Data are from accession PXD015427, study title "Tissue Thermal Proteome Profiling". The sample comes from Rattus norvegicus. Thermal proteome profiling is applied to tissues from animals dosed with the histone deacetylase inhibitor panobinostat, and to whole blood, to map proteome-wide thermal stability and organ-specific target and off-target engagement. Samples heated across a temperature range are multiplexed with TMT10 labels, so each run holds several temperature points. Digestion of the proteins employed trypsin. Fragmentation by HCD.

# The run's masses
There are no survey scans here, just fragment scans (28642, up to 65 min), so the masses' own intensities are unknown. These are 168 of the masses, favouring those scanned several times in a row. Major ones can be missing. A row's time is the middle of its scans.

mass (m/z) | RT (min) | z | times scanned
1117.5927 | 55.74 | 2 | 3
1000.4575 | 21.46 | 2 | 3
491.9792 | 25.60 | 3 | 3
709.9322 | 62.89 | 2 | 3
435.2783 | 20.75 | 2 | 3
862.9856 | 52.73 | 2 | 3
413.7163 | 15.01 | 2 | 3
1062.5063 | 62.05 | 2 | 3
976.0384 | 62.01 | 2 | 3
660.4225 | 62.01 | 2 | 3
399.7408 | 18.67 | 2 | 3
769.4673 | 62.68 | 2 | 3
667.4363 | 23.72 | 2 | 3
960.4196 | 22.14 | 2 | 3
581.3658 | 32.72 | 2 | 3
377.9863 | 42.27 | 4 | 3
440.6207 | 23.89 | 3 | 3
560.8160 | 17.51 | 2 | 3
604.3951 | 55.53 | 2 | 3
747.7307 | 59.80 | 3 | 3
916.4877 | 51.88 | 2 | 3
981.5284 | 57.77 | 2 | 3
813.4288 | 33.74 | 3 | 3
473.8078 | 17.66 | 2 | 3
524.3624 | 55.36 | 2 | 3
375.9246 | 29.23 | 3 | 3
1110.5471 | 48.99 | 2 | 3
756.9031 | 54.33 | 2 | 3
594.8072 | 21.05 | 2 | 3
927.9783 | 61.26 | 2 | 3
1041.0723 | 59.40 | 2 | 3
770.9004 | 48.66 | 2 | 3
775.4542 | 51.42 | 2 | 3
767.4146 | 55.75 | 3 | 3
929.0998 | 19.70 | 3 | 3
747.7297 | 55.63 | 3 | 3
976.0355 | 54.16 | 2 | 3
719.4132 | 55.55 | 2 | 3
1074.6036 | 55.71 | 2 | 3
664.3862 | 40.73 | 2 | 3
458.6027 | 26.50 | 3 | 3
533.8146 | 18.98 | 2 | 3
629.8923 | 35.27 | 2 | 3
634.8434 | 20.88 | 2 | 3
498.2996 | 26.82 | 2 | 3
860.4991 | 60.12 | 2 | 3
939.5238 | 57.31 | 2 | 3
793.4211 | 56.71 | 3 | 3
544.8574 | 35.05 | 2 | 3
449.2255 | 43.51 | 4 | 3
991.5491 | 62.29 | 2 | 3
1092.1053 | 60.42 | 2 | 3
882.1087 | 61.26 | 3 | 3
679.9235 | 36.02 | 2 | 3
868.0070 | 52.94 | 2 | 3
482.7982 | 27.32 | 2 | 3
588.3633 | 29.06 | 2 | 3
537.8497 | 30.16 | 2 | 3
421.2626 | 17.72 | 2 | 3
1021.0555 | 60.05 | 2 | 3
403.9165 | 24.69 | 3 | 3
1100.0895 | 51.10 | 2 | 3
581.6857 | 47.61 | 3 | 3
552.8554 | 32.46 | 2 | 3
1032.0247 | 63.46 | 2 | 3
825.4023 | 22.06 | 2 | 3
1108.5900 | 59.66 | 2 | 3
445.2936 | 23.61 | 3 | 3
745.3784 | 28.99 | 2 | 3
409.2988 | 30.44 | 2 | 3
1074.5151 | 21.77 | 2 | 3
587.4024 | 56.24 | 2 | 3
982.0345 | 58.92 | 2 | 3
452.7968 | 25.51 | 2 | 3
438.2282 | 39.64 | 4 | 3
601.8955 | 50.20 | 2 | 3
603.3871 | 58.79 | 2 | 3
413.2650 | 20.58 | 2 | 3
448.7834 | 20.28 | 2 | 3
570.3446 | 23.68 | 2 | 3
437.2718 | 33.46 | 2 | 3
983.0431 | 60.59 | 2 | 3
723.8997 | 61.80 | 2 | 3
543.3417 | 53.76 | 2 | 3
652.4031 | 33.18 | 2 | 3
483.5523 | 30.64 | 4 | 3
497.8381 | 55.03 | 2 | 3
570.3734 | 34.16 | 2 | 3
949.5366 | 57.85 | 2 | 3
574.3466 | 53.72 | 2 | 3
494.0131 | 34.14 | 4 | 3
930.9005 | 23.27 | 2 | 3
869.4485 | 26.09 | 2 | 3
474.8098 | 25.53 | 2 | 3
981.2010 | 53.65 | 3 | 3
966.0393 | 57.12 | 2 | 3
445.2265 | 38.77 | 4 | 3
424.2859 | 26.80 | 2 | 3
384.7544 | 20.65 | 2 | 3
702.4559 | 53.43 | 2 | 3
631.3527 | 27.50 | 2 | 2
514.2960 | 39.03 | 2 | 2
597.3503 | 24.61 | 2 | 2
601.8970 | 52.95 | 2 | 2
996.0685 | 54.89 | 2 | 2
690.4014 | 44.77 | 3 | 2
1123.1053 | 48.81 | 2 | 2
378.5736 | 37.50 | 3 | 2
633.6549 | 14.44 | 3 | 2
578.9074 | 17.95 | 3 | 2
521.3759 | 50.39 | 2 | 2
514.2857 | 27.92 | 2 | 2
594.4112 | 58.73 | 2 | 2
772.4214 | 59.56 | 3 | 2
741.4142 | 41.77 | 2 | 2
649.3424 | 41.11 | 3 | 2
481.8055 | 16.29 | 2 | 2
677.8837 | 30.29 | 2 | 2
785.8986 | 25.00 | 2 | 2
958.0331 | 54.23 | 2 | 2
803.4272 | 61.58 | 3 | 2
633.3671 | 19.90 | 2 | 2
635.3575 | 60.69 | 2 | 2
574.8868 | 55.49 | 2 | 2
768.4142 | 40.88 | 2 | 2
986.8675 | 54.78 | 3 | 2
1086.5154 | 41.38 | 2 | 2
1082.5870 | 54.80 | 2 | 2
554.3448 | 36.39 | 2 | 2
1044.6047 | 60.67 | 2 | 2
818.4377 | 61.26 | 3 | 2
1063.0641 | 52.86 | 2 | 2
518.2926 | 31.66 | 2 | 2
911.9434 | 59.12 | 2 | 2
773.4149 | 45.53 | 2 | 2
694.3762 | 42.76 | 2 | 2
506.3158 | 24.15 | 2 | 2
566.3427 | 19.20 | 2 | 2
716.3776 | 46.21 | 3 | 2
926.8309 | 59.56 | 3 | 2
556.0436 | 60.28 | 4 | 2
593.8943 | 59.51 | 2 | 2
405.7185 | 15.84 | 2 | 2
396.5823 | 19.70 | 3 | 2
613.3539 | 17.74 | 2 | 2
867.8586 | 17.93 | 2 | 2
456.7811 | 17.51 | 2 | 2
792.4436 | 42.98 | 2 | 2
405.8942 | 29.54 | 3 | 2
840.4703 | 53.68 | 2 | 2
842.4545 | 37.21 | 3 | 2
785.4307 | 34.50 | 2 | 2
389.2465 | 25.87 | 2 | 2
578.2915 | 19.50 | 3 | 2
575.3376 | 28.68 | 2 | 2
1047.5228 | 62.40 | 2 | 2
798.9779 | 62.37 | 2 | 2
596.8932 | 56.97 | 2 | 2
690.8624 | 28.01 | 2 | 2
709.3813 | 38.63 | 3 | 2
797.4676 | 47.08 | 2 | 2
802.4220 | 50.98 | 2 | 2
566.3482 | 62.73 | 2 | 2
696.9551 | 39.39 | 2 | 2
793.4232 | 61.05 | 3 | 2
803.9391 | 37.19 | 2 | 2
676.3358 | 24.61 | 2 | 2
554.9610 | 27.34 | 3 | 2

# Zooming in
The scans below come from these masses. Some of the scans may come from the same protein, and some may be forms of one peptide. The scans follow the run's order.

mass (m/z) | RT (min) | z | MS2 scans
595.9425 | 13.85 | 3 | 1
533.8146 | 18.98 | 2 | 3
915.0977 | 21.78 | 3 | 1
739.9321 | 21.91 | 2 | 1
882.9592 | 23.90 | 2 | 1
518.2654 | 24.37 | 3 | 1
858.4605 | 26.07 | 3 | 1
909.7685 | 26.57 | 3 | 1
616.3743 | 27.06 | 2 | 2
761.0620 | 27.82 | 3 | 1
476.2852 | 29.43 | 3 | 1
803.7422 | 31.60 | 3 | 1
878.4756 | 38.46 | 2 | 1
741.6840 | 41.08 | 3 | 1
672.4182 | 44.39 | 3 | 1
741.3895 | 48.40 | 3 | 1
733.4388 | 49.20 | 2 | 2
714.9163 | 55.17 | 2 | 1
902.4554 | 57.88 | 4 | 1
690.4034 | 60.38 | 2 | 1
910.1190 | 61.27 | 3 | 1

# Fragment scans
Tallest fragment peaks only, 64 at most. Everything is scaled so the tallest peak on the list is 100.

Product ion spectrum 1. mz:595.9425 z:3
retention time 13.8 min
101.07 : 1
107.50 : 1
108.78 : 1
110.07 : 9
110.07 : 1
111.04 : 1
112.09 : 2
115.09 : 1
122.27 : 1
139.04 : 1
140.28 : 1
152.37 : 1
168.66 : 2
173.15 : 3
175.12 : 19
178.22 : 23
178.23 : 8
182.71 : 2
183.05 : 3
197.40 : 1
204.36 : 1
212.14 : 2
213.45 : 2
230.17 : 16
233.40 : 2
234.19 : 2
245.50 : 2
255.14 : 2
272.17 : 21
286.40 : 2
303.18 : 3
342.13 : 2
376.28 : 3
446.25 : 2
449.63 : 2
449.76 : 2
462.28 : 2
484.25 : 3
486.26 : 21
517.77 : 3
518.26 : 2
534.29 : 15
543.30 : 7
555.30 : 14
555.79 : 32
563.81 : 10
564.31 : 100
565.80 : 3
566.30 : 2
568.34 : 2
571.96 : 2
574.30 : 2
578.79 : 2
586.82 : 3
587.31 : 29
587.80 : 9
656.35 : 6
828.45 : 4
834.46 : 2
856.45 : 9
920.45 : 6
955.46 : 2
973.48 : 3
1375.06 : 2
Labelled peaks: no ion series assigned
Rank 1: no peptide assigned

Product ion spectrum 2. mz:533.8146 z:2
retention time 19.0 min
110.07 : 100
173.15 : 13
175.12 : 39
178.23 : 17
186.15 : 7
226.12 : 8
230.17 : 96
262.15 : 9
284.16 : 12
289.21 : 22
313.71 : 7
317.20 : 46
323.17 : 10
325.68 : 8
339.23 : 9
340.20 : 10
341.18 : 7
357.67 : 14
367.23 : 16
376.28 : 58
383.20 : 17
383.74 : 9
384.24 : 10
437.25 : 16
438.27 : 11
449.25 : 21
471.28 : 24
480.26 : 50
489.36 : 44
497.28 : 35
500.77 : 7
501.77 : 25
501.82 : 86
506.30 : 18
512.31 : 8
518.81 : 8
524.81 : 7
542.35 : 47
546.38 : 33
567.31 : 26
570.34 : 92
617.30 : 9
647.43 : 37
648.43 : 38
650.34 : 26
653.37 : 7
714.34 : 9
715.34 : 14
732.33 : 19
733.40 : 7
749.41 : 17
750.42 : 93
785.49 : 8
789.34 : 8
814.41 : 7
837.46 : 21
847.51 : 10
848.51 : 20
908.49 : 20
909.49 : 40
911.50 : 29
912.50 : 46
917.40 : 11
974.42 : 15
Labelled peaks: 175.12 -> y1, 230.17 -> whole tag, 289.21 -> a1, 317.20 -> b1, 323.17 -> internal-PPQ, 383.20 -> y3-NH3, 471.28 -> b3, 480.26 -> y4-NH3, 497.28 -> y4, 524.81 -> p-H2O^2+, 542.35 -> a4, 570.34 -> b4, 653.37 -> y6, 733.40 -> y7-NH3, 750.42 -> y7
Rank 1: (tmt)-SPGVPPQR
ID confidence: 99%
Close rivals: n/a
From: Fetuin-B (Fetub, Q9QX79)
Probably co-isolated: (tmt)-HAEM(ox)VHTGLK(tmt) [z=3] - 376.28 -> y1, 438.27 -> b2, 489.36 -> y2, 546.38 -> y3, 567.31 -> b3, 647.43 -> y4, 714.34 -> b4

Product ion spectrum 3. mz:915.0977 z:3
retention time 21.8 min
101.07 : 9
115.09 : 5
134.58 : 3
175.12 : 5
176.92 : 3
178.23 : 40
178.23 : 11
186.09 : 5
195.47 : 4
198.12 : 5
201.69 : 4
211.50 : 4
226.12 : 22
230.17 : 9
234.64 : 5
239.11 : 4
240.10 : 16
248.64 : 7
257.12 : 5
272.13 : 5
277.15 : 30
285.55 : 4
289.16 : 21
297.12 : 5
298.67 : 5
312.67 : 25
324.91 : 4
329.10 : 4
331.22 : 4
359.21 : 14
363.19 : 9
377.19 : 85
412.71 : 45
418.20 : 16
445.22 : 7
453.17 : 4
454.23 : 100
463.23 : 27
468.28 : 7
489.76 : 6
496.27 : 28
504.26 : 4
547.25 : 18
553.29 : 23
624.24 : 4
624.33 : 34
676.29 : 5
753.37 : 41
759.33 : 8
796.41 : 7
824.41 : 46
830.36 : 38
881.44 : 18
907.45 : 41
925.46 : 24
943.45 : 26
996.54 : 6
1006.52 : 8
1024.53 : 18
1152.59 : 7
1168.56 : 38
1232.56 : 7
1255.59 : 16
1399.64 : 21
Labelled peaks: 101.07 -> imm Q, 175.12 -> y1, 186.09 -> internal-QG, 198.12 -> internal-PQ-CO, 226.12 -> internal-PQ, 230.17 -> whole tag, 248.64 -> b2^2+, 257.12 -> internal-QQ, 272.13 -> y2-NH3, 277.15 -> b3^2+, 289.16 -> y2, 312.67 -> b4^2+, 331.22 -> a1, 359.21 -> b1, 377.19 -> b5^2+, 412.71 -> b6^2+, 418.20 -> y3, 454.23 -> b7-H2O^2+, 463.23 -> b7^2+, 468.28 -> a2, 496.27 -> b2, 547.25 -> y4, 553.29 -> b3, 624.33 -> b4, 676.29 -> y5, 753.37 -> b5, 759.33 -> y6-CH4SO, 796.41 -> a6, 824.41 -> b6, 830.36 -> y7-CH4SO, 907.45 -> b7-H2O, 925.46 -> b7, 943.45 -> y8-CH4SO, 996.54 -> a8, 1006.52 -> b8-H2O, 1024.53 -> b8, 1152.59 -> b9, 1168.56 -> y10-CH4SO, 1232.56 -> y10, 1255.59 -> y11-CH4SO, 1399.64 -> y13-CH4SO
Rank 1: (tmt)-EHGAEATVQQGSSPQLAM(ox)EEENR
ID confidence: 99%
Close rivals: n/a
From: R3H domain and coiled-coil containing 1 (R3hcc1, F1LZB0)

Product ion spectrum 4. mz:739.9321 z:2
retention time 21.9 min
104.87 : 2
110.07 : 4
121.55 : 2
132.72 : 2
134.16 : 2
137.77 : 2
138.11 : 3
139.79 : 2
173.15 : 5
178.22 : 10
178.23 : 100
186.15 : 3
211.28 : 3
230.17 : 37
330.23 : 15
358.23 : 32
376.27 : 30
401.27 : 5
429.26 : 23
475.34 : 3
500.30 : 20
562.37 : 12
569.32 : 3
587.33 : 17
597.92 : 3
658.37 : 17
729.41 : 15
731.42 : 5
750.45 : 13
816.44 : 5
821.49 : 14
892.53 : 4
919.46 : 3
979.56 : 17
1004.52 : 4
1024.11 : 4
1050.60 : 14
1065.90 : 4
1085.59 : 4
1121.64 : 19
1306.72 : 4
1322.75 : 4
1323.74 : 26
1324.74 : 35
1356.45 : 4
Labelled peaks: 230.17 -> whole tag, 330.23 -> a1, 358.23 -> b1, 376.27 -> y1, 401.27 -> a2, 429.26 -> b2, 475.34 -> y2, 500.30 -> b3, 562.37 -> y3, 569.32 -> b4-H2O, 587.33 -> b4, 658.37 -> b5, 729.41 -> b6, 731.42 -> p-NH3^2+, 750.45 -> y5, 816.44 -> b7, 821.49 -> y6, 892.53 -> y7, 979.56 -> y8, 1004.52 -> b9, 1050.60 -> y9, 1121.64 -> y10
Rank 1: (tmt)-QAASAASTSVK(tmt)
ID confidence: 99%
Close rivals: n/a
From: NADH dehydrogenase [ubiquinone] 1 alpha subcomplex subunit 6 (Ndufa6, D4A3V2)

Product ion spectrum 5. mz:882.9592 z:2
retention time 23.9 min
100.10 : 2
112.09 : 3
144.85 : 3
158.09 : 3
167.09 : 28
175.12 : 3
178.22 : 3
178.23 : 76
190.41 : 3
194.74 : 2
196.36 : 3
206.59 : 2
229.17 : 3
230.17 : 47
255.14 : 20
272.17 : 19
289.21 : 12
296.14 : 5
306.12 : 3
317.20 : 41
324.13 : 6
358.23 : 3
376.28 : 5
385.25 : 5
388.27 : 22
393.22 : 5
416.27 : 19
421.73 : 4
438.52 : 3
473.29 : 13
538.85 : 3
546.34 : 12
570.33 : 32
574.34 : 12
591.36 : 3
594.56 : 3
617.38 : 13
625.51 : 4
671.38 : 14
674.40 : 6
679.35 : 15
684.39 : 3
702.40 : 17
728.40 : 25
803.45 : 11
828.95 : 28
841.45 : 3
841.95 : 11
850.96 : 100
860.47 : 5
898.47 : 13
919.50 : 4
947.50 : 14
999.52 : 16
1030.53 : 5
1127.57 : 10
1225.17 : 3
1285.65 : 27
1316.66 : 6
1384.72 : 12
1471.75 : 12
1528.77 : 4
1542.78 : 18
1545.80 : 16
Labelled peaks: 112.09 -> imm R-NH3, 158.09 -> y1-NH3, 175.12 -> y1, 230.17 -> whole tag, 255.14 -> y2-NH3, 272.17 -> y2, 289.21 -> a1, 317.20 -> b1, 385.25 -> y3, 388.27 -> a2, 416.27 -> b2, 473.29 -> b3, 546.34 -> a4, 570.33 -> y5, 574.34 -> b4, 671.38 -> y6, 674.40 -> a5, 684.39 -> b5-H2O, 702.40 -> b5, 803.45 -> b6, 841.45 -> y8-CH4SO, 850.96 -> p-CH4SO^2+, 860.47 -> b7, 898.47 -> y9-CH4SO, 919.50 -> a8, 947.50 -> b8, 999.52 -> y10-CH4SO, 1030.53 -> b9-CH4SO, 1127.57 -> y11-CH4SO, 1285.65 -> y13-CH4SO, 1316.66 -> b12-CH4SO, 1384.72 -> y14-CH4SO
Rank 1: (tmt)-SVGTQTGSM(ox)TGQIPR
ID confidence: 99%
Close rivals: n/a
From: Cytidine and dCMP deaminase domain-containing protein 1 (Cdadc1, A0ABK0LUG3)

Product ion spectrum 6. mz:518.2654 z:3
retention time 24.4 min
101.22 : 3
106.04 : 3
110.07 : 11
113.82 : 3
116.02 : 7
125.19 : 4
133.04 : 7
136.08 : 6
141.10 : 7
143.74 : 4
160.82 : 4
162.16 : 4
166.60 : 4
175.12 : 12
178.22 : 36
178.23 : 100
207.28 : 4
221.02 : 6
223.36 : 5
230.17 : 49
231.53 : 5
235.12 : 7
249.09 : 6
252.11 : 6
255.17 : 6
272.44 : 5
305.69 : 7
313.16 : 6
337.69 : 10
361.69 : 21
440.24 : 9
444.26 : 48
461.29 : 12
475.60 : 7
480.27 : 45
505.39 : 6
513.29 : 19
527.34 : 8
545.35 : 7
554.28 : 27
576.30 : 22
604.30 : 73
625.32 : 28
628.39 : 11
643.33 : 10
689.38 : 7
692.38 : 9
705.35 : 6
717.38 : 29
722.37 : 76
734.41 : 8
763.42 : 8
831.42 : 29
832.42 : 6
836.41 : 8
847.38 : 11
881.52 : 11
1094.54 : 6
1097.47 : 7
Labelled peaks: 110.07 -> imm H, 133.04 -> imm C(cam), 175.12 -> y1, 230.17 -> whole tag, 252.11 -> internal-NH, 313.16 -> y5^2+, 361.69 -> y6^2+, 440.24 -> y3, 444.26 -> b2, 554.28 -> y4, 576.30 -> a3, 604.30 -> b3, 625.32 -> y5, 689.38 -> a4, 717.38 -> b4, 722.37 -> y6, 831.42 -> b5, 836.41 -> y7
Rank 1: (tmt)-VDC(cam)LNPANHQR
ID confidence: 99%
Close rivals: n/a
From: 1-phosphatidylinositol 3-phosphate 5-kinase (Pikfyve, A0A8I5YBG1)

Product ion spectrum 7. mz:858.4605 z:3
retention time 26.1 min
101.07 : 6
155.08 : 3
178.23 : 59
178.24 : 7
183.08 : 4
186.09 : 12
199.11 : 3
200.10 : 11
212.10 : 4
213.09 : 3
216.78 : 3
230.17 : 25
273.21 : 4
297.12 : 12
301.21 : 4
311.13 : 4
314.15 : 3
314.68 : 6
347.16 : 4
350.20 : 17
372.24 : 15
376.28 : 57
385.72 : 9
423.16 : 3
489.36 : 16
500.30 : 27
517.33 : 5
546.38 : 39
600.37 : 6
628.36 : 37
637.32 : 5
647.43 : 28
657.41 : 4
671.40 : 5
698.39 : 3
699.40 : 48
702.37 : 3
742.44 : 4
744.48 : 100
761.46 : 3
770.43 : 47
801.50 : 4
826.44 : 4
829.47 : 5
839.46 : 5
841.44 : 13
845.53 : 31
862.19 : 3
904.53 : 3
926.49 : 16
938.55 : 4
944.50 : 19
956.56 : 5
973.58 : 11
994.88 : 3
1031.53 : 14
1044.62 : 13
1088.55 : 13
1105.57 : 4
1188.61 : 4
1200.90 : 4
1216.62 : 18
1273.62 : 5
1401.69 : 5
Labelled peaks: 101.07 -> imm Q, 186.09 -> internal-GQ, 199.11 -> internal-TP, 200.10 -> internal-AQ, 230.17 -> whole tag, 273.21 -> a1, 301.21 -> b1, 314.15 -> internal-QGQ, 372.24 -> b2, 376.28 -> y1, 489.36 -> y2, 500.30 -> b3, 546.38 -> y3, 600.37 -> a4, 628.36 -> b4, 647.43 -> y4, 671.40 -> a5, 699.40 -> b5, 742.44 -> a6, 744.48 -> y5, 770.43 -> b6, 839.46 -> b7-H2O, 845.53 -> y6, 926.49 -> b8-H2O, 944.50 -> b8, 956.56 -> y7-NH3, 973.58 -> y7, 1031.53 -> b9, 1044.62 -> y8, 1088.55 -> b10, 1188.61 -> a11, 1216.62 -> b11, 1273.62 -> b12, 1401.69 -> b13
Rank 1: (tmt)-AAQQAASSSGQGQQAQTPTGIK(tmt)
ID confidence: 99%
Close rivals: n/a
From: non-specific serine/threonine protein kinase (Csnk1a1, A0ABK0L4K7)

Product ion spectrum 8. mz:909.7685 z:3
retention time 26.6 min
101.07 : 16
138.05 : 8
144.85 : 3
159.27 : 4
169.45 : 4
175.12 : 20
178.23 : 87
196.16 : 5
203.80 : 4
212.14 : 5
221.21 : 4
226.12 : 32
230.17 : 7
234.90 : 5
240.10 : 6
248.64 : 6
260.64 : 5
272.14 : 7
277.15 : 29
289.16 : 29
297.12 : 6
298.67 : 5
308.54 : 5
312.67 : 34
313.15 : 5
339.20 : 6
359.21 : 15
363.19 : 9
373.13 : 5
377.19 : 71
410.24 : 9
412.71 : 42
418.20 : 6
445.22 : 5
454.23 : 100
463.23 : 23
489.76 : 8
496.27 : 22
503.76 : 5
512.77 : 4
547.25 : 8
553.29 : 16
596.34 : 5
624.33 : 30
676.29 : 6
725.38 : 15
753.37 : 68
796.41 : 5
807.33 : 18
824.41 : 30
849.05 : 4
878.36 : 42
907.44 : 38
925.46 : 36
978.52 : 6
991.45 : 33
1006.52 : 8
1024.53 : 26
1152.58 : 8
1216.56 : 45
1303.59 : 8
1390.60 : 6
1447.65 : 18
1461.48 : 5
Compared with scan 3, the neutral mass is about 15.99 Da lighter. Shared peaks include scan 3's b7^2+, b8, b9, y1, y2, y3, y4 and y5. Moved by the same mass: that scan's y10 to 1216.56.
Labelled peaks: 101.07 -> imm Q, 175.12 -> y1, 226.12 -> internal-PQ, 230.17 -> whole tag, 248.64 -> b2^2+, 272.14 -> y2-NH3, 277.15 -> b3^2+, 289.16 -> y2, 312.67 -> b4^2+, 313.15 -> internal-SPQ, 339.20 -> internal-PQL, 359.21 -> b1, 373.13 -> internal-EEN, 377.19 -> b5^2+, 410.24 -> internal-PQLA, 412.71 -> b6^2+, 418.20 -> y3, 454.23 -> b7-H2O^2+, 463.23 -> b7^2+, 496.27 -> b2, 503.76 -> b8-H2O^2+, 512.77 -> b8^2+, 547.25 -> y4, 553.29 -> b3, 596.34 -> a4, 624.33 -> b4, 676.29 -> y5, 725.38 -> a5, 753.37 -> b5, 796.41 -> a6, 807.33 -> y6, 824.41 -> b6, 878.36 -> y7, 907.44 -> b7-H2O, 925.46 -> b7, 991.45 -> y8, 1006.52 -> b8-H2O, 1024.53 -> b8, 1152.58 -> b9, 1216.56 -> y10, 1303.59 -> y11, 1447.65 -> y13
Rank 1: (tmt)-EHGAEATVQQGSSPQLAMEEENR
ID confidence: 99%
Close rivals: n/a
From: R3H domain and coiled-coil containing 1 (R3hcc1, F1LZB0)

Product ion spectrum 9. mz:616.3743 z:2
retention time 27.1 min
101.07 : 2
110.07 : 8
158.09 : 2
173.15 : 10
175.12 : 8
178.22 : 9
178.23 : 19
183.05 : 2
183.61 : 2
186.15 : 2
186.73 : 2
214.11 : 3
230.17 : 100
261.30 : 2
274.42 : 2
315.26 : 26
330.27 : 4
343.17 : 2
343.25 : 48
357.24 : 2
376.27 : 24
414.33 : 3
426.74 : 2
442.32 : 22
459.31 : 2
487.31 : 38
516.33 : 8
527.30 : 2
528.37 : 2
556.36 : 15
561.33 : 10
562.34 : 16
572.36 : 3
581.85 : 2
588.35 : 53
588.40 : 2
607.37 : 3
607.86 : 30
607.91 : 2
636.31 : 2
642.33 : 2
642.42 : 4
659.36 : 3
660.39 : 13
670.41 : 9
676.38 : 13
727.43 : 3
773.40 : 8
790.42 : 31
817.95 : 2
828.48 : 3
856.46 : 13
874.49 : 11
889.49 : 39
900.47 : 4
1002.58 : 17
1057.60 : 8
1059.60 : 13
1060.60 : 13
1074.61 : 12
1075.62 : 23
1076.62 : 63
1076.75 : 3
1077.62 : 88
Labelled peaks: 230.17 -> whole tag, 315.26 -> a1, 343.25 -> b1, 376.27 -> y1, 414.33 -> a2, 442.32 -> b2, 487.31 -> y2-H2O, 528.37 -> a3, 556.36 -> b3, 562.34 -> y3, 607.37 -> p-H2O^2+, 607.86 -> p-NH3^2+, 642.42 -> a4, 659.36 -> y4-NH3, 670.41 -> b4, 676.38 -> y4, 727.43 -> b5, 773.40 -> y5-NH3, 790.42 -> y5, 828.48 -> a6, 856.46 -> b6, 889.49 -> y6
Rank 1: (tmt)-LVNNGEK(tmt)
ID confidence: 99%
Close rivals: n/a
From: Splicing factor 3B subunit 3 (Sf3b3, E9PT66)

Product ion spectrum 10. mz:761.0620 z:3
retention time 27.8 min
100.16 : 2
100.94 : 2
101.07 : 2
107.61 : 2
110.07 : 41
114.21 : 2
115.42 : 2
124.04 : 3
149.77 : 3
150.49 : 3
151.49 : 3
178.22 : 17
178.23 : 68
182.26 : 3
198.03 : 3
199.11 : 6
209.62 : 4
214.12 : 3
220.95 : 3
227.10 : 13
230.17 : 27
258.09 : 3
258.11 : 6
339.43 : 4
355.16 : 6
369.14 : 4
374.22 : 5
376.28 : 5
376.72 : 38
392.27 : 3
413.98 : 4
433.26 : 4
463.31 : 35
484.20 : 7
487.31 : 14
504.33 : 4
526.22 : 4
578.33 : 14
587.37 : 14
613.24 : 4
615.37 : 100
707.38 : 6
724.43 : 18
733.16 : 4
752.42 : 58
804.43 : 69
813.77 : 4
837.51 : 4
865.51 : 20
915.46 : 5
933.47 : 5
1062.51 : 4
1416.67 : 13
Labelled peaks: 101.07 -> imm Q, 110.07 -> imm H, 199.11 -> internal-PE-CO, 227.10 -> internal-PE, 230.17 -> whole tag, 258.11 -> internal-EQ, 355.16 -> internal-PEQ, 374.22 -> b2, 376.28 -> y1, 376.72 -> b5^2+, 433.26 -> b6^2+, 463.31 -> y2, 484.20 -> internal-PEQE, 487.31 -> b3, 578.33 -> y3, 587.37 -> a4, 615.37 -> b4, 707.38 -> y4, 724.43 -> a5, 752.42 -> b5, 804.43 -> y5, 837.51 -> a6, 865.51 -> b6, 915.46 -> y6-H2O, 933.47 -> y6, 1062.51 -> y7, 1416.67 -> y10
Rank 1: (tmt)-GSIQHLPEQEEPEDSK(tmt)
ID confidence: 99%
Close rivals: n/a
From: Fetuin-B (Fetub, Q9QX79)

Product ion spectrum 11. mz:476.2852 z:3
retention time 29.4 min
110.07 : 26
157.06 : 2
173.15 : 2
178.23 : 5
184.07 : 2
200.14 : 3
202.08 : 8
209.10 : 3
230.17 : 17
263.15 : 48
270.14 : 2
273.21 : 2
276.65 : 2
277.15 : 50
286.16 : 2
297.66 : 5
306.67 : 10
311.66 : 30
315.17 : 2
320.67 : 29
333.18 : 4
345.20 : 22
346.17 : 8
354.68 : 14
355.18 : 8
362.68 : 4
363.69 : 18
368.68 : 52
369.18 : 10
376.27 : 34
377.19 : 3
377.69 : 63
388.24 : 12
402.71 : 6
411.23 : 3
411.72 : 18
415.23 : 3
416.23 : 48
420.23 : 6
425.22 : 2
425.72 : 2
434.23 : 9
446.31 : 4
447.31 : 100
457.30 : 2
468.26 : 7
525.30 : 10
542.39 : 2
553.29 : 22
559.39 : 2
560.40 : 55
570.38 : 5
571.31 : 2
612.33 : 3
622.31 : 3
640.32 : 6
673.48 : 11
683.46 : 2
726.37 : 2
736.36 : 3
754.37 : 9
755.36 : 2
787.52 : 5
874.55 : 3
Labelled peaks: 110.07 -> imm H, 184.07 -> internal-SN-H2O, 202.08 -> internal-SN, 209.10 -> internal-AH, 230.17 -> whole tag, 277.15 -> b3^2+, 311.66 -> b4-H2O^2+, 315.17 -> internal-SNL, 320.67 -> b4^2+, 345.20 -> b1, 368.68 -> b5-H2O^2+, 369.18 -> b5-NH3^2+, 376.27 -> y1, 377.69 -> b5^2+, 388.24 -> a2, 416.23 -> b2, 425.22 -> b6-H2O^2+, 425.72 -> b6-NH3^2+, 434.23 -> b6^2+, 447.31 -> y2, 525.30 -> a3, 542.39 -> y3-H2O, 553.29 -> b3, 560.40 -> y3, 612.33 -> a4, 622.31 -> b4-H2O, 640.32 -> b4, 673.48 -> y4, 726.37 -> a5, 736.36 -> b5-H2O, 754.37 -> b5, 787.52 -> y5, 874.55 -> y6
Rank 1: (tmt)-DAHSNLLAK(tmt)
ID confidence: 99%
Close rivals: n/a
From: Glioblastoma amplified sequence (Nipsnap2, Q5RK08)

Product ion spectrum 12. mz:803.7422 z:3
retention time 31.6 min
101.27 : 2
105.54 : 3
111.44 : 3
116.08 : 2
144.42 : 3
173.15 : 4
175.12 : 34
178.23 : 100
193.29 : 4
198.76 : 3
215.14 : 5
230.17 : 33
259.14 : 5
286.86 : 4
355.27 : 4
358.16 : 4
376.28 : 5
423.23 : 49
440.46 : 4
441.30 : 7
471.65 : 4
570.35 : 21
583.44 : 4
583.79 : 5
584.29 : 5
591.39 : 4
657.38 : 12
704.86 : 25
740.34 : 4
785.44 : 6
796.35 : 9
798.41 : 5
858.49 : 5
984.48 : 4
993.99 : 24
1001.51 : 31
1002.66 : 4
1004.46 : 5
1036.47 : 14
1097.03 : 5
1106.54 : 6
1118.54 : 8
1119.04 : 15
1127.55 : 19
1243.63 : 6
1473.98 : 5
Labelled peaks: no ion series assigned
Rank 1: unidentified

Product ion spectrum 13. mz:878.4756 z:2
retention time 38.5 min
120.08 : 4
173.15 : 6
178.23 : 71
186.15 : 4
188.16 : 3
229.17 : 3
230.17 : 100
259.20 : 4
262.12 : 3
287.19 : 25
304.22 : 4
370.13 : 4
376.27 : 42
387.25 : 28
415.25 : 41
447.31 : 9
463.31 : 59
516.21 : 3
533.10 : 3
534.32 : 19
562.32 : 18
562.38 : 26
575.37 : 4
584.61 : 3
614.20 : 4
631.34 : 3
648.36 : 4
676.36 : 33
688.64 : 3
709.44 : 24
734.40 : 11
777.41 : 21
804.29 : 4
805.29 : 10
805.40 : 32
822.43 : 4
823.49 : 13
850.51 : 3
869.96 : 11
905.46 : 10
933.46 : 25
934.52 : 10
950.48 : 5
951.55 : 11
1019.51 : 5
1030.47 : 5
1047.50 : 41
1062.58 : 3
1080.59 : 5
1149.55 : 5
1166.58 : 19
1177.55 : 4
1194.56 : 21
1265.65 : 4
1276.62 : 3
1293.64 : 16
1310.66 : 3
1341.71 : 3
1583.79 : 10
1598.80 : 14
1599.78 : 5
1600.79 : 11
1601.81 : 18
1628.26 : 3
Labelled peaks: 120.08 -> imm F, 230.17 -> whole tag, 259.20 -> a1, 262.12 -> internal-FN, 287.19 -> b1, 376.27 -> y1, 387.25 -> a2, 415.25 -> b2, 463.31 -> y2, 534.32 -> a3, 562.32 -> b3, 562.38 -> y3, 648.36 -> a4, 676.36 -> b4, 709.44 -> y4, 777.41 -> a5, 805.40 -> b5, 823.49 -> y5, 869.96 -> p-NH3^2+, 905.46 -> a6, 933.46 -> b6, 934.52 -> y6-NH3, 951.55 -> y6, 1019.51 -> a7, 1030.47 -> b7-NH3, 1047.50 -> b7, 1062.58 -> y7-H2O, 1080.59 -> y7, 1166.58 -> a8, 1177.55 -> b8-NH3, 1194.56 -> b8, 1265.65 -> a9, 1276.62 -> b9-NH3, 1293.64 -> b9, 1341.71 -> y9
Rank 1: (tmt)-GQFNEQNFVSK(tmt)
ID confidence: 99%
Close rivals: n/a
From: 3-oxoacyl-[acyl-carrier-protein] synthase, mitochondrial (Oxsm, G3V6R7)

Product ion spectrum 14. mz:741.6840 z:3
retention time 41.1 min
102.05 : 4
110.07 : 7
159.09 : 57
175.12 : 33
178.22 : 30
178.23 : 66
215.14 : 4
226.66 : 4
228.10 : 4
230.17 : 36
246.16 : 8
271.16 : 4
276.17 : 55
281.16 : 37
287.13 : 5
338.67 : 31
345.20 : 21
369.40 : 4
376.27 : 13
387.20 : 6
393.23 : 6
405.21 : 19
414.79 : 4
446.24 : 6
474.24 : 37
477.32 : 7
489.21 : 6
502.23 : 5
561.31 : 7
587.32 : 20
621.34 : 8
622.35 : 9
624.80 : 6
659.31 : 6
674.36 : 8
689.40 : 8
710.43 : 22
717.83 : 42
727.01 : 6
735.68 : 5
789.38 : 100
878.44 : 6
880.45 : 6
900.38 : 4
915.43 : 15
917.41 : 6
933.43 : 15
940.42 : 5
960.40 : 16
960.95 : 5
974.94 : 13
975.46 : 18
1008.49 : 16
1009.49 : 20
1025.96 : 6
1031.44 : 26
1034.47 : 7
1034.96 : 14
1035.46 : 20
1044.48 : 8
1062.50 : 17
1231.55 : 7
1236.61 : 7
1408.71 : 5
Labelled peaks: 102.05 -> imm E, 159.09 -> imm W, 175.12 -> y1, 230.17 -> whole tag, 276.17 -> y2, 281.16 -> y4^2+, 338.67 -> y5^2+, 345.20 -> b1, 387.20 -> y3-H2O, 405.21 -> y3, 446.24 -> a2, 474.24 -> b2, 489.21 -> y8^2+, 502.23 -> internal-LSDW, 561.31 -> y4, 587.32 -> b3, 624.80 -> y11^2+, 659.31 -> y5-NH3, 674.36 -> b4, 717.83 -> y12^2+, 735.68 -> p-H2O^3+, 789.38 -> b5, 960.40 -> y8-NH3, 975.46 -> b6, 1031.44 -> y9-NH3, 1044.48 -> b7-H2O, 1062.50 -> b7, 1231.55 -> y11-NH3
Rank 1: (tmt)-DELSDWSLAGEDDRETR
ID confidence: 99%
Close rivals: n/a
From: RNA-binding protein FXR1 (Fxr1, Q5XI81)

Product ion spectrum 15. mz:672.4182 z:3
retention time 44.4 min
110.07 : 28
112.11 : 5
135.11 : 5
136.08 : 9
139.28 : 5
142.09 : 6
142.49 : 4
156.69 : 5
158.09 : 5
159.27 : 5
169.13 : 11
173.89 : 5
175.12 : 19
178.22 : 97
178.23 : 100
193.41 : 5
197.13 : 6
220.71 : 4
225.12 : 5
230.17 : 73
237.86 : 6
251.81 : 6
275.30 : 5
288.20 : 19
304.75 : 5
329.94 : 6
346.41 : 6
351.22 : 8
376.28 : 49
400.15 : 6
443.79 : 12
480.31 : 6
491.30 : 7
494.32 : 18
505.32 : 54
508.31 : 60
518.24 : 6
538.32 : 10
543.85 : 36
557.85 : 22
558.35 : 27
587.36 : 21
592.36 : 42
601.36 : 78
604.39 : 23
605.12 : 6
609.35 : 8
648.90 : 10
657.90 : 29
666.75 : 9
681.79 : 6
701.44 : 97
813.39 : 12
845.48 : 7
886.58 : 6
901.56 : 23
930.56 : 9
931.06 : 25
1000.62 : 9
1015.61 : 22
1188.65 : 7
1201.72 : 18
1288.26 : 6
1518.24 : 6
Labelled peaks: 169.13 -> internal-PV-CO, 197.13 -> internal-PV, 230.17 -> whole tag, 351.22 -> y4^2+, 376.28 -> y1, 443.79 -> b4^2+, 505.32 -> y2, 508.31 -> b5^2+, 557.85 -> b6^2+, 558.35 -> b6^2+ isotope, 587.36 -> y3-NH3, 592.36 -> b7-H2O^2+, 601.36 -> b7^2+, 604.39 -> y3, 648.90 -> b8-H2O^2+, 657.90 -> b8^2+, 701.44 -> y4, 886.58 -> b4, 901.56 -> y6, 1000.62 -> y7, 1015.61 -> b5, 1201.72 -> b7
Rank 1: (tmt)-GK(tmt)IEEVSLPVEK(tmt)
ID confidence: 99%
Close rivals: n/a
From: Protein arginine N-methyltransferase 3 (Prmt3, O70467)

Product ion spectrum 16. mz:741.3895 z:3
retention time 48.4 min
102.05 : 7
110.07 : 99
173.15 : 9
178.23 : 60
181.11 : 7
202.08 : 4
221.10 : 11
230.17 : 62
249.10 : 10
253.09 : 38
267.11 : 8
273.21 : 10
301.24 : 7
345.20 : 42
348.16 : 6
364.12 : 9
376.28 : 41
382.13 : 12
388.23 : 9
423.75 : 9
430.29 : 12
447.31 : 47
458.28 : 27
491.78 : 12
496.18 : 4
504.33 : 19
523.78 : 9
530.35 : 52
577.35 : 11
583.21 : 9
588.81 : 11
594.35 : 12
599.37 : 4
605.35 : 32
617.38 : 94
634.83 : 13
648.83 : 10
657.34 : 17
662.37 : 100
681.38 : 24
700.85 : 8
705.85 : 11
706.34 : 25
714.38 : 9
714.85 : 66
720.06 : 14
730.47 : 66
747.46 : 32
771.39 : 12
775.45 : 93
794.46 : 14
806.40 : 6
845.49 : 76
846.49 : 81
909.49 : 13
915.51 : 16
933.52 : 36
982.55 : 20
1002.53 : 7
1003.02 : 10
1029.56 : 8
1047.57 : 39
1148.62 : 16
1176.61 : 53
Labelled peaks: 102.05 -> imm E, 110.07 -> imm H, 202.08 -> internal-SN, 230.17 -> whole tag, 249.10 -> internal-EH-H2O, 253.09 -> internal-HD, 267.11 -> internal-EH, 345.20 -> b1, 364.12 -> internal-EHD-H2O, 376.28 -> y1, 382.13 -> internal-EHD, 430.29 -> a2, 447.31 -> y2, 458.28 -> b2, 491.78 -> y7-CH4SO^2+, 496.18 -> internal-NEHD, 523.78 -> y7^2+, 530.35 -> y3-CH4SO, 577.35 -> a3, 594.35 -> y3, 605.35 -> b3, 617.38 -> y4-CH4SO, 648.83 -> b10-NH3^2+, 657.34 -> b10^2+, 662.37 -> b4, 681.38 -> y4, 705.85 -> b11-H2O^2+, 706.34 -> b11-NH3^2+, 714.85 -> b11^2+, 720.06 -> p-CH4SO^3+, 730.47 -> y5-CH4SO, 747.46 -> a5, 771.39 -> b12^2+, 775.45 -> b5, 794.46 -> y5, 806.40 -> b13-NH3^2+, 845.49 -> y6-CH4SO, 846.49 -> b6, 909.49 -> y6, 915.51 -> b7-H2O, 933.52 -> b7, 982.55 -> y7-CH4SO, 1029.56 -> b8-H2O, 1047.57 -> b8, 1148.62 -> a9, 1176.61 -> b9
Rank 1: (tmt)-DLFGLASNEHDLSM(ox)AK(tmt)
ID confidence: 99%
Close rivals: n/a
From: DCC-interacting protein 13-beta (Appl2, B4F779)

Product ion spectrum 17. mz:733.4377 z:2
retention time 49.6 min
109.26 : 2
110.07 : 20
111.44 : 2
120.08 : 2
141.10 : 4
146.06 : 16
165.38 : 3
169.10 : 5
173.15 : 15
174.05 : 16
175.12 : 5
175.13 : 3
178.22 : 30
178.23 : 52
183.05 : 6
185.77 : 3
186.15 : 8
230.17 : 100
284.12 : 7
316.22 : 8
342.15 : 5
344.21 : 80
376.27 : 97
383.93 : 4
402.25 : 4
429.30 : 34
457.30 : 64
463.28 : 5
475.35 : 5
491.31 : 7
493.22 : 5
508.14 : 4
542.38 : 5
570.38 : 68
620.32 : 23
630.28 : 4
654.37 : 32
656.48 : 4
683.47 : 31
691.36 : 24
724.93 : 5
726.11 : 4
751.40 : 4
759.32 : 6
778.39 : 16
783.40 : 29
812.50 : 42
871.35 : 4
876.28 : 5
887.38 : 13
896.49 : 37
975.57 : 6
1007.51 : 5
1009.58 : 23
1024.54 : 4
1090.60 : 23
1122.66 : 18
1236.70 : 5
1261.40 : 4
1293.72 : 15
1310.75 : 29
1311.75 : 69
Labelled peaks: 230.17 -> whole tag, 316.22 -> a1, 344.21 -> b1, 376.27 -> y1, 429.30 -> a2, 457.30 -> b2, 491.31 -> y2, 542.38 -> a3, 570.38 -> b3, 654.37 -> y3, 683.47 -> b4, 724.93 -> p-NH3^2+, 783.40 -> y4, 812.50 -> b5, 896.49 -> y5, 975.57 -> b6, 1009.58 -> y6, 1090.60 -> b7, 1122.66 -> y7
Rank 1: (tmt)-NLLLEYDK(tmt)
ID confidence: 99%
Close rivals: n/a
From: GRIP and coiled-coil domain-containing protein 2 (Gcc2, D3ZZL9)

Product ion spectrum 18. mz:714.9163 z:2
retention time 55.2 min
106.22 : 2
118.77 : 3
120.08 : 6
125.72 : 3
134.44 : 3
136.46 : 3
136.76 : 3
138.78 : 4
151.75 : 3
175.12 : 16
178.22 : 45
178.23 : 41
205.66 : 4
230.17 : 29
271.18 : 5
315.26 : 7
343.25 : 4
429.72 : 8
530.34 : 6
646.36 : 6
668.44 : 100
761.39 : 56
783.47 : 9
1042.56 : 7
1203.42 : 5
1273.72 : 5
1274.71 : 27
Labelled peaks: 175.12 -> y1, 230.17 -> whole tag, 271.18 -> y2-NH3, 315.26 -> a1, 343.25 -> b1, 646.36 -> b4, 668.44 -> y6, 761.39 -> b5, 783.47 -> y7, 1042.56 -> b8
Rank 1: (tmt)-LTSDDPLAVLR
ID confidence: 99%
Close rivals: n/a
From: TELO2-interacting protein 1 homolog (Tti1, A6JWU6)

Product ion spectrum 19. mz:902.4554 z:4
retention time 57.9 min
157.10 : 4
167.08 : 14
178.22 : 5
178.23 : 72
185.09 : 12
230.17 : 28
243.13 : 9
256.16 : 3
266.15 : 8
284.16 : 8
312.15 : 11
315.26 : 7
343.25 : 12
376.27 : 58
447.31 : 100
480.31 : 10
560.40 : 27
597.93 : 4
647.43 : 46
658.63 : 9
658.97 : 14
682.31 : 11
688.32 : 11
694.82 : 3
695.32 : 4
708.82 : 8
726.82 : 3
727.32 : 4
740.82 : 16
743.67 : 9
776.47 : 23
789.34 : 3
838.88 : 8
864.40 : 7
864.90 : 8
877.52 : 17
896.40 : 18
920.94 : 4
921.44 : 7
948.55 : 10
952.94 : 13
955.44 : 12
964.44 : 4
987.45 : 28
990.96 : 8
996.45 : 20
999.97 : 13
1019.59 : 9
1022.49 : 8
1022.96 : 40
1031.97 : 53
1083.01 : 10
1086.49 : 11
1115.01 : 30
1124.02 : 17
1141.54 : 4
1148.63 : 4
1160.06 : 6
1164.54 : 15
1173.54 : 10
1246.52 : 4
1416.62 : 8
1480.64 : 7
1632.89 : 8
Labelled peaks: 157.10 -> internal-PS-CO, 167.08 -> internal-PS-H2O, 185.09 -> internal-PS, 230.17 -> whole tag, 243.13 -> internal-LE, 266.15 -> internal-PSV-H2O, 284.16 -> internal-PSV, 312.15 -> internal-PVD, 315.26 -> a1, 343.25 -> b1, 376.27 -> y1, 447.31 -> y2, 480.31 -> b2, 560.40 -> y3, 597.93 -> b13^3+, 647.43 -> y4, 688.32 -> b16^3+, 740.82 -> b10^2+, 776.47 -> y5, 789.34 -> b11^2+, 838.88 -> b12^2+, 877.52 -> y6, 896.40 -> b13^2+, 948.55 -> y7, 952.94 -> b14^2+, 996.45 -> b15^2+, 1019.59 -> y8, 1022.49 -> b7-CH4SO, 1022.96 -> b16-H2O^2+, 1031.97 -> b16^2+, 1086.49 -> b7, 1115.01 -> b18-H2O^2+, 1124.02 -> b18^2+, 1148.63 -> y9, 1164.54 -> b19-H2O^2+, 1173.54 -> b19^2+, 1246.52 -> b8, 1480.64 -> b10
Rank 1: (tmt)-IHSM(ox)C(cam)PDC(cam)PHPVDLSAPSVLEAATESLAK(tmt)
ID confidence: 99%
Close rivals: n/a
From: Fetuin-B (Fetub, Q9QX79)

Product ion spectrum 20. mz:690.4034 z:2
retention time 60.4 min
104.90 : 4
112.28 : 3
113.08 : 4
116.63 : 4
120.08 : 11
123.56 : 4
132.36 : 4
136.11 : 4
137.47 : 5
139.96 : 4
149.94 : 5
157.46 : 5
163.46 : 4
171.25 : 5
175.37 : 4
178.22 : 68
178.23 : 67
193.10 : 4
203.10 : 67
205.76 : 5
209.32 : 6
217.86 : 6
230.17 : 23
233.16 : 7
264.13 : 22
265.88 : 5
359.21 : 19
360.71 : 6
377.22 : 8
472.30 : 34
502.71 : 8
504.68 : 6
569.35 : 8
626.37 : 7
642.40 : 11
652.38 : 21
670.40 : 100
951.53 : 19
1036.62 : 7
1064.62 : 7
Labelled peaks: 203.10 -> y2, 230.17 -> whole tag, 359.21 -> b1, 472.30 -> b2, 569.35 -> b3, 642.40 -> a4, 652.38 -> b4-H2O, 670.40 -> b4, 951.53 -> b7, 1036.62 -> a8, 1064.62 -> b8
Rank 1: (tmt)-ELPTPPSLLPS
ID confidence: 99%
Close rivals: n/a
From: R3H domain and coiled-coil containing 1 (R3hcc1, F1LZB0)

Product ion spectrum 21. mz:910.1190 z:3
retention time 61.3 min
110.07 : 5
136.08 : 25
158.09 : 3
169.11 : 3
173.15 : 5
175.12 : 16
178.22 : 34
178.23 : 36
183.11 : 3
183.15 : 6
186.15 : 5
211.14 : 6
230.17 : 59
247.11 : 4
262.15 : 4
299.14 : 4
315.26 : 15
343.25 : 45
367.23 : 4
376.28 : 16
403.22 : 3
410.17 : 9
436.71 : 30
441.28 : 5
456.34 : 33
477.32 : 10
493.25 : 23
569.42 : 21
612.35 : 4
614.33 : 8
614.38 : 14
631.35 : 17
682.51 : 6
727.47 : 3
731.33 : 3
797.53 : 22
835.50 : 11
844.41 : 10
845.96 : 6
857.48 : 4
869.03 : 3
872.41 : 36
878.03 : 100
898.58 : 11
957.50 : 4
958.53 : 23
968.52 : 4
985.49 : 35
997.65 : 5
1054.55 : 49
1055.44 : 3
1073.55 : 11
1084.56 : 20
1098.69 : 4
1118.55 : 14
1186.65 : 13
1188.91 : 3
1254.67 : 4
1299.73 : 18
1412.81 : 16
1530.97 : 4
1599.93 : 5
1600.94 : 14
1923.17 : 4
Labelled peaks: 110.07 -> imm H, 136.08 -> imm Y, 158.09 -> y1-NH3, 175.12 -> y1, 230.17 -> whole tag, 262.15 -> y2, 367.23 -> b1, 436.71 -> b5^2+, 493.25 -> b6^2+, 614.33 -> b3, 844.41 -> a5, 872.41 -> b5, 957.50 -> a6, 985.49 -> b6, 1054.55 -> y9-CH4SO, 1084.56 -> b7, 1118.55 -> y9, 1254.67 -> y11-CH4SO
Rank 1: (tmt)-HGW(kyn)EELVYYTVPLIQEM(ox)ESR
ID confidence: 35%
Close rivals: n/a
From: Glioblastoma amplified sequence (Nipsnap2, Q5RK08), if the peptide is right

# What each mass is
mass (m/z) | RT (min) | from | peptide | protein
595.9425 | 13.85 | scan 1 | unlabelled | -
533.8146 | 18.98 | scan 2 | (tmt)-SPGVPPQR | Fetub
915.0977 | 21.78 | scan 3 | (tmt)-EHGAEATVQQGSSPQLAM(ox)EEENR | R3hcc1
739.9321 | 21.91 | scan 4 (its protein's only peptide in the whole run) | (tmt)-QAASAASTSVK(tmt) | Ndufa6 (rests on one peptide)
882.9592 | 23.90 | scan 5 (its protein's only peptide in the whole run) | (tmt)-SVGTQTGSM(ox)TGQIPR | Cdadc1 (rests on one peptide)
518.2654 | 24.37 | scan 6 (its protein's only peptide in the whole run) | (tmt)-VDC(cam)LNPANHQR | Pikfyve (rests on one peptide)
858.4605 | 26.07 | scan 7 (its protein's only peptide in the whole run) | (tmt)-AAQQAASSSGQGQQAQTPTGIK(tmt) | Csnk1a1 (rests on one peptide)
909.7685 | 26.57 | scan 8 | (tmt)-EHGAEATVQQGSSPQLAMEEENR | R3hcc1
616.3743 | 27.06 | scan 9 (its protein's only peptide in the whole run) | (tmt)-LVNNGEK(tmt) | Sf3b3 (rests on one peptide)
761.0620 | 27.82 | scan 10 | (tmt)-GSIQHLPEQEEPEDSK(tmt) | Fetub
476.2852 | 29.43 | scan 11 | (tmt)-DAHSNLLAK(tmt) | Nipsnap2
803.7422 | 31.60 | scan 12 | unlabelled | -
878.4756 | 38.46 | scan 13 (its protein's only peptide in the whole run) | (tmt)-GQFNEQNFVSK(tmt) | Oxsm (rests on one peptide)
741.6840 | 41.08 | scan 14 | (tmt)-DELSDWSLAGEDDRETR | Fxr1
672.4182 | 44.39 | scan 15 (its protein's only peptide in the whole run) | (tmt)-GK(tmt)IEEVSLPVEK(tmt) | Prmt3 (rests on one peptide)
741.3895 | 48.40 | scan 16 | (tmt)-DLFGLASNEHDLSM(ox)AK(tmt) | Appl2
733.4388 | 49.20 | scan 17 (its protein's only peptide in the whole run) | (tmt)-NLLLEYDK(tmt) | Gcc2 (rests on one peptide)
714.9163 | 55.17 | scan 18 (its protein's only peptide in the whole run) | (tmt)-LTSDDPLAVLR | Tti1 (rests on one peptide)
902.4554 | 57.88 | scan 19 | (tmt)-IHSM(ox)C(cam)PDC(cam)PHPVDLSAPSVLEAATESLAK(tmt) | Fetub
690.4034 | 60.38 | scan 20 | (tmt)-ELPTPPSLLPS | R3hcc1
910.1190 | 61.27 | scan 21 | (tmt)-HGW(kyn)EELVYYTVPLIQEM(ox)ESR (only a guess) | Nipsnap2, if the peptide is right

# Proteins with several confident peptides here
- Scans 2, 10 and 19: 3 peptides of Fetuin-B (Fetub, Q9QX79). These scans cover residues 150-178, 244-251 and 302-317 of its 378 residues.
- Scans 3, 8 and 20: 2 peptides of R3H domain and coiled-coil containing 1 (R3hcc1, F1LZB0). These scans cover residues 329-351 and 583-593 of its 593 residues.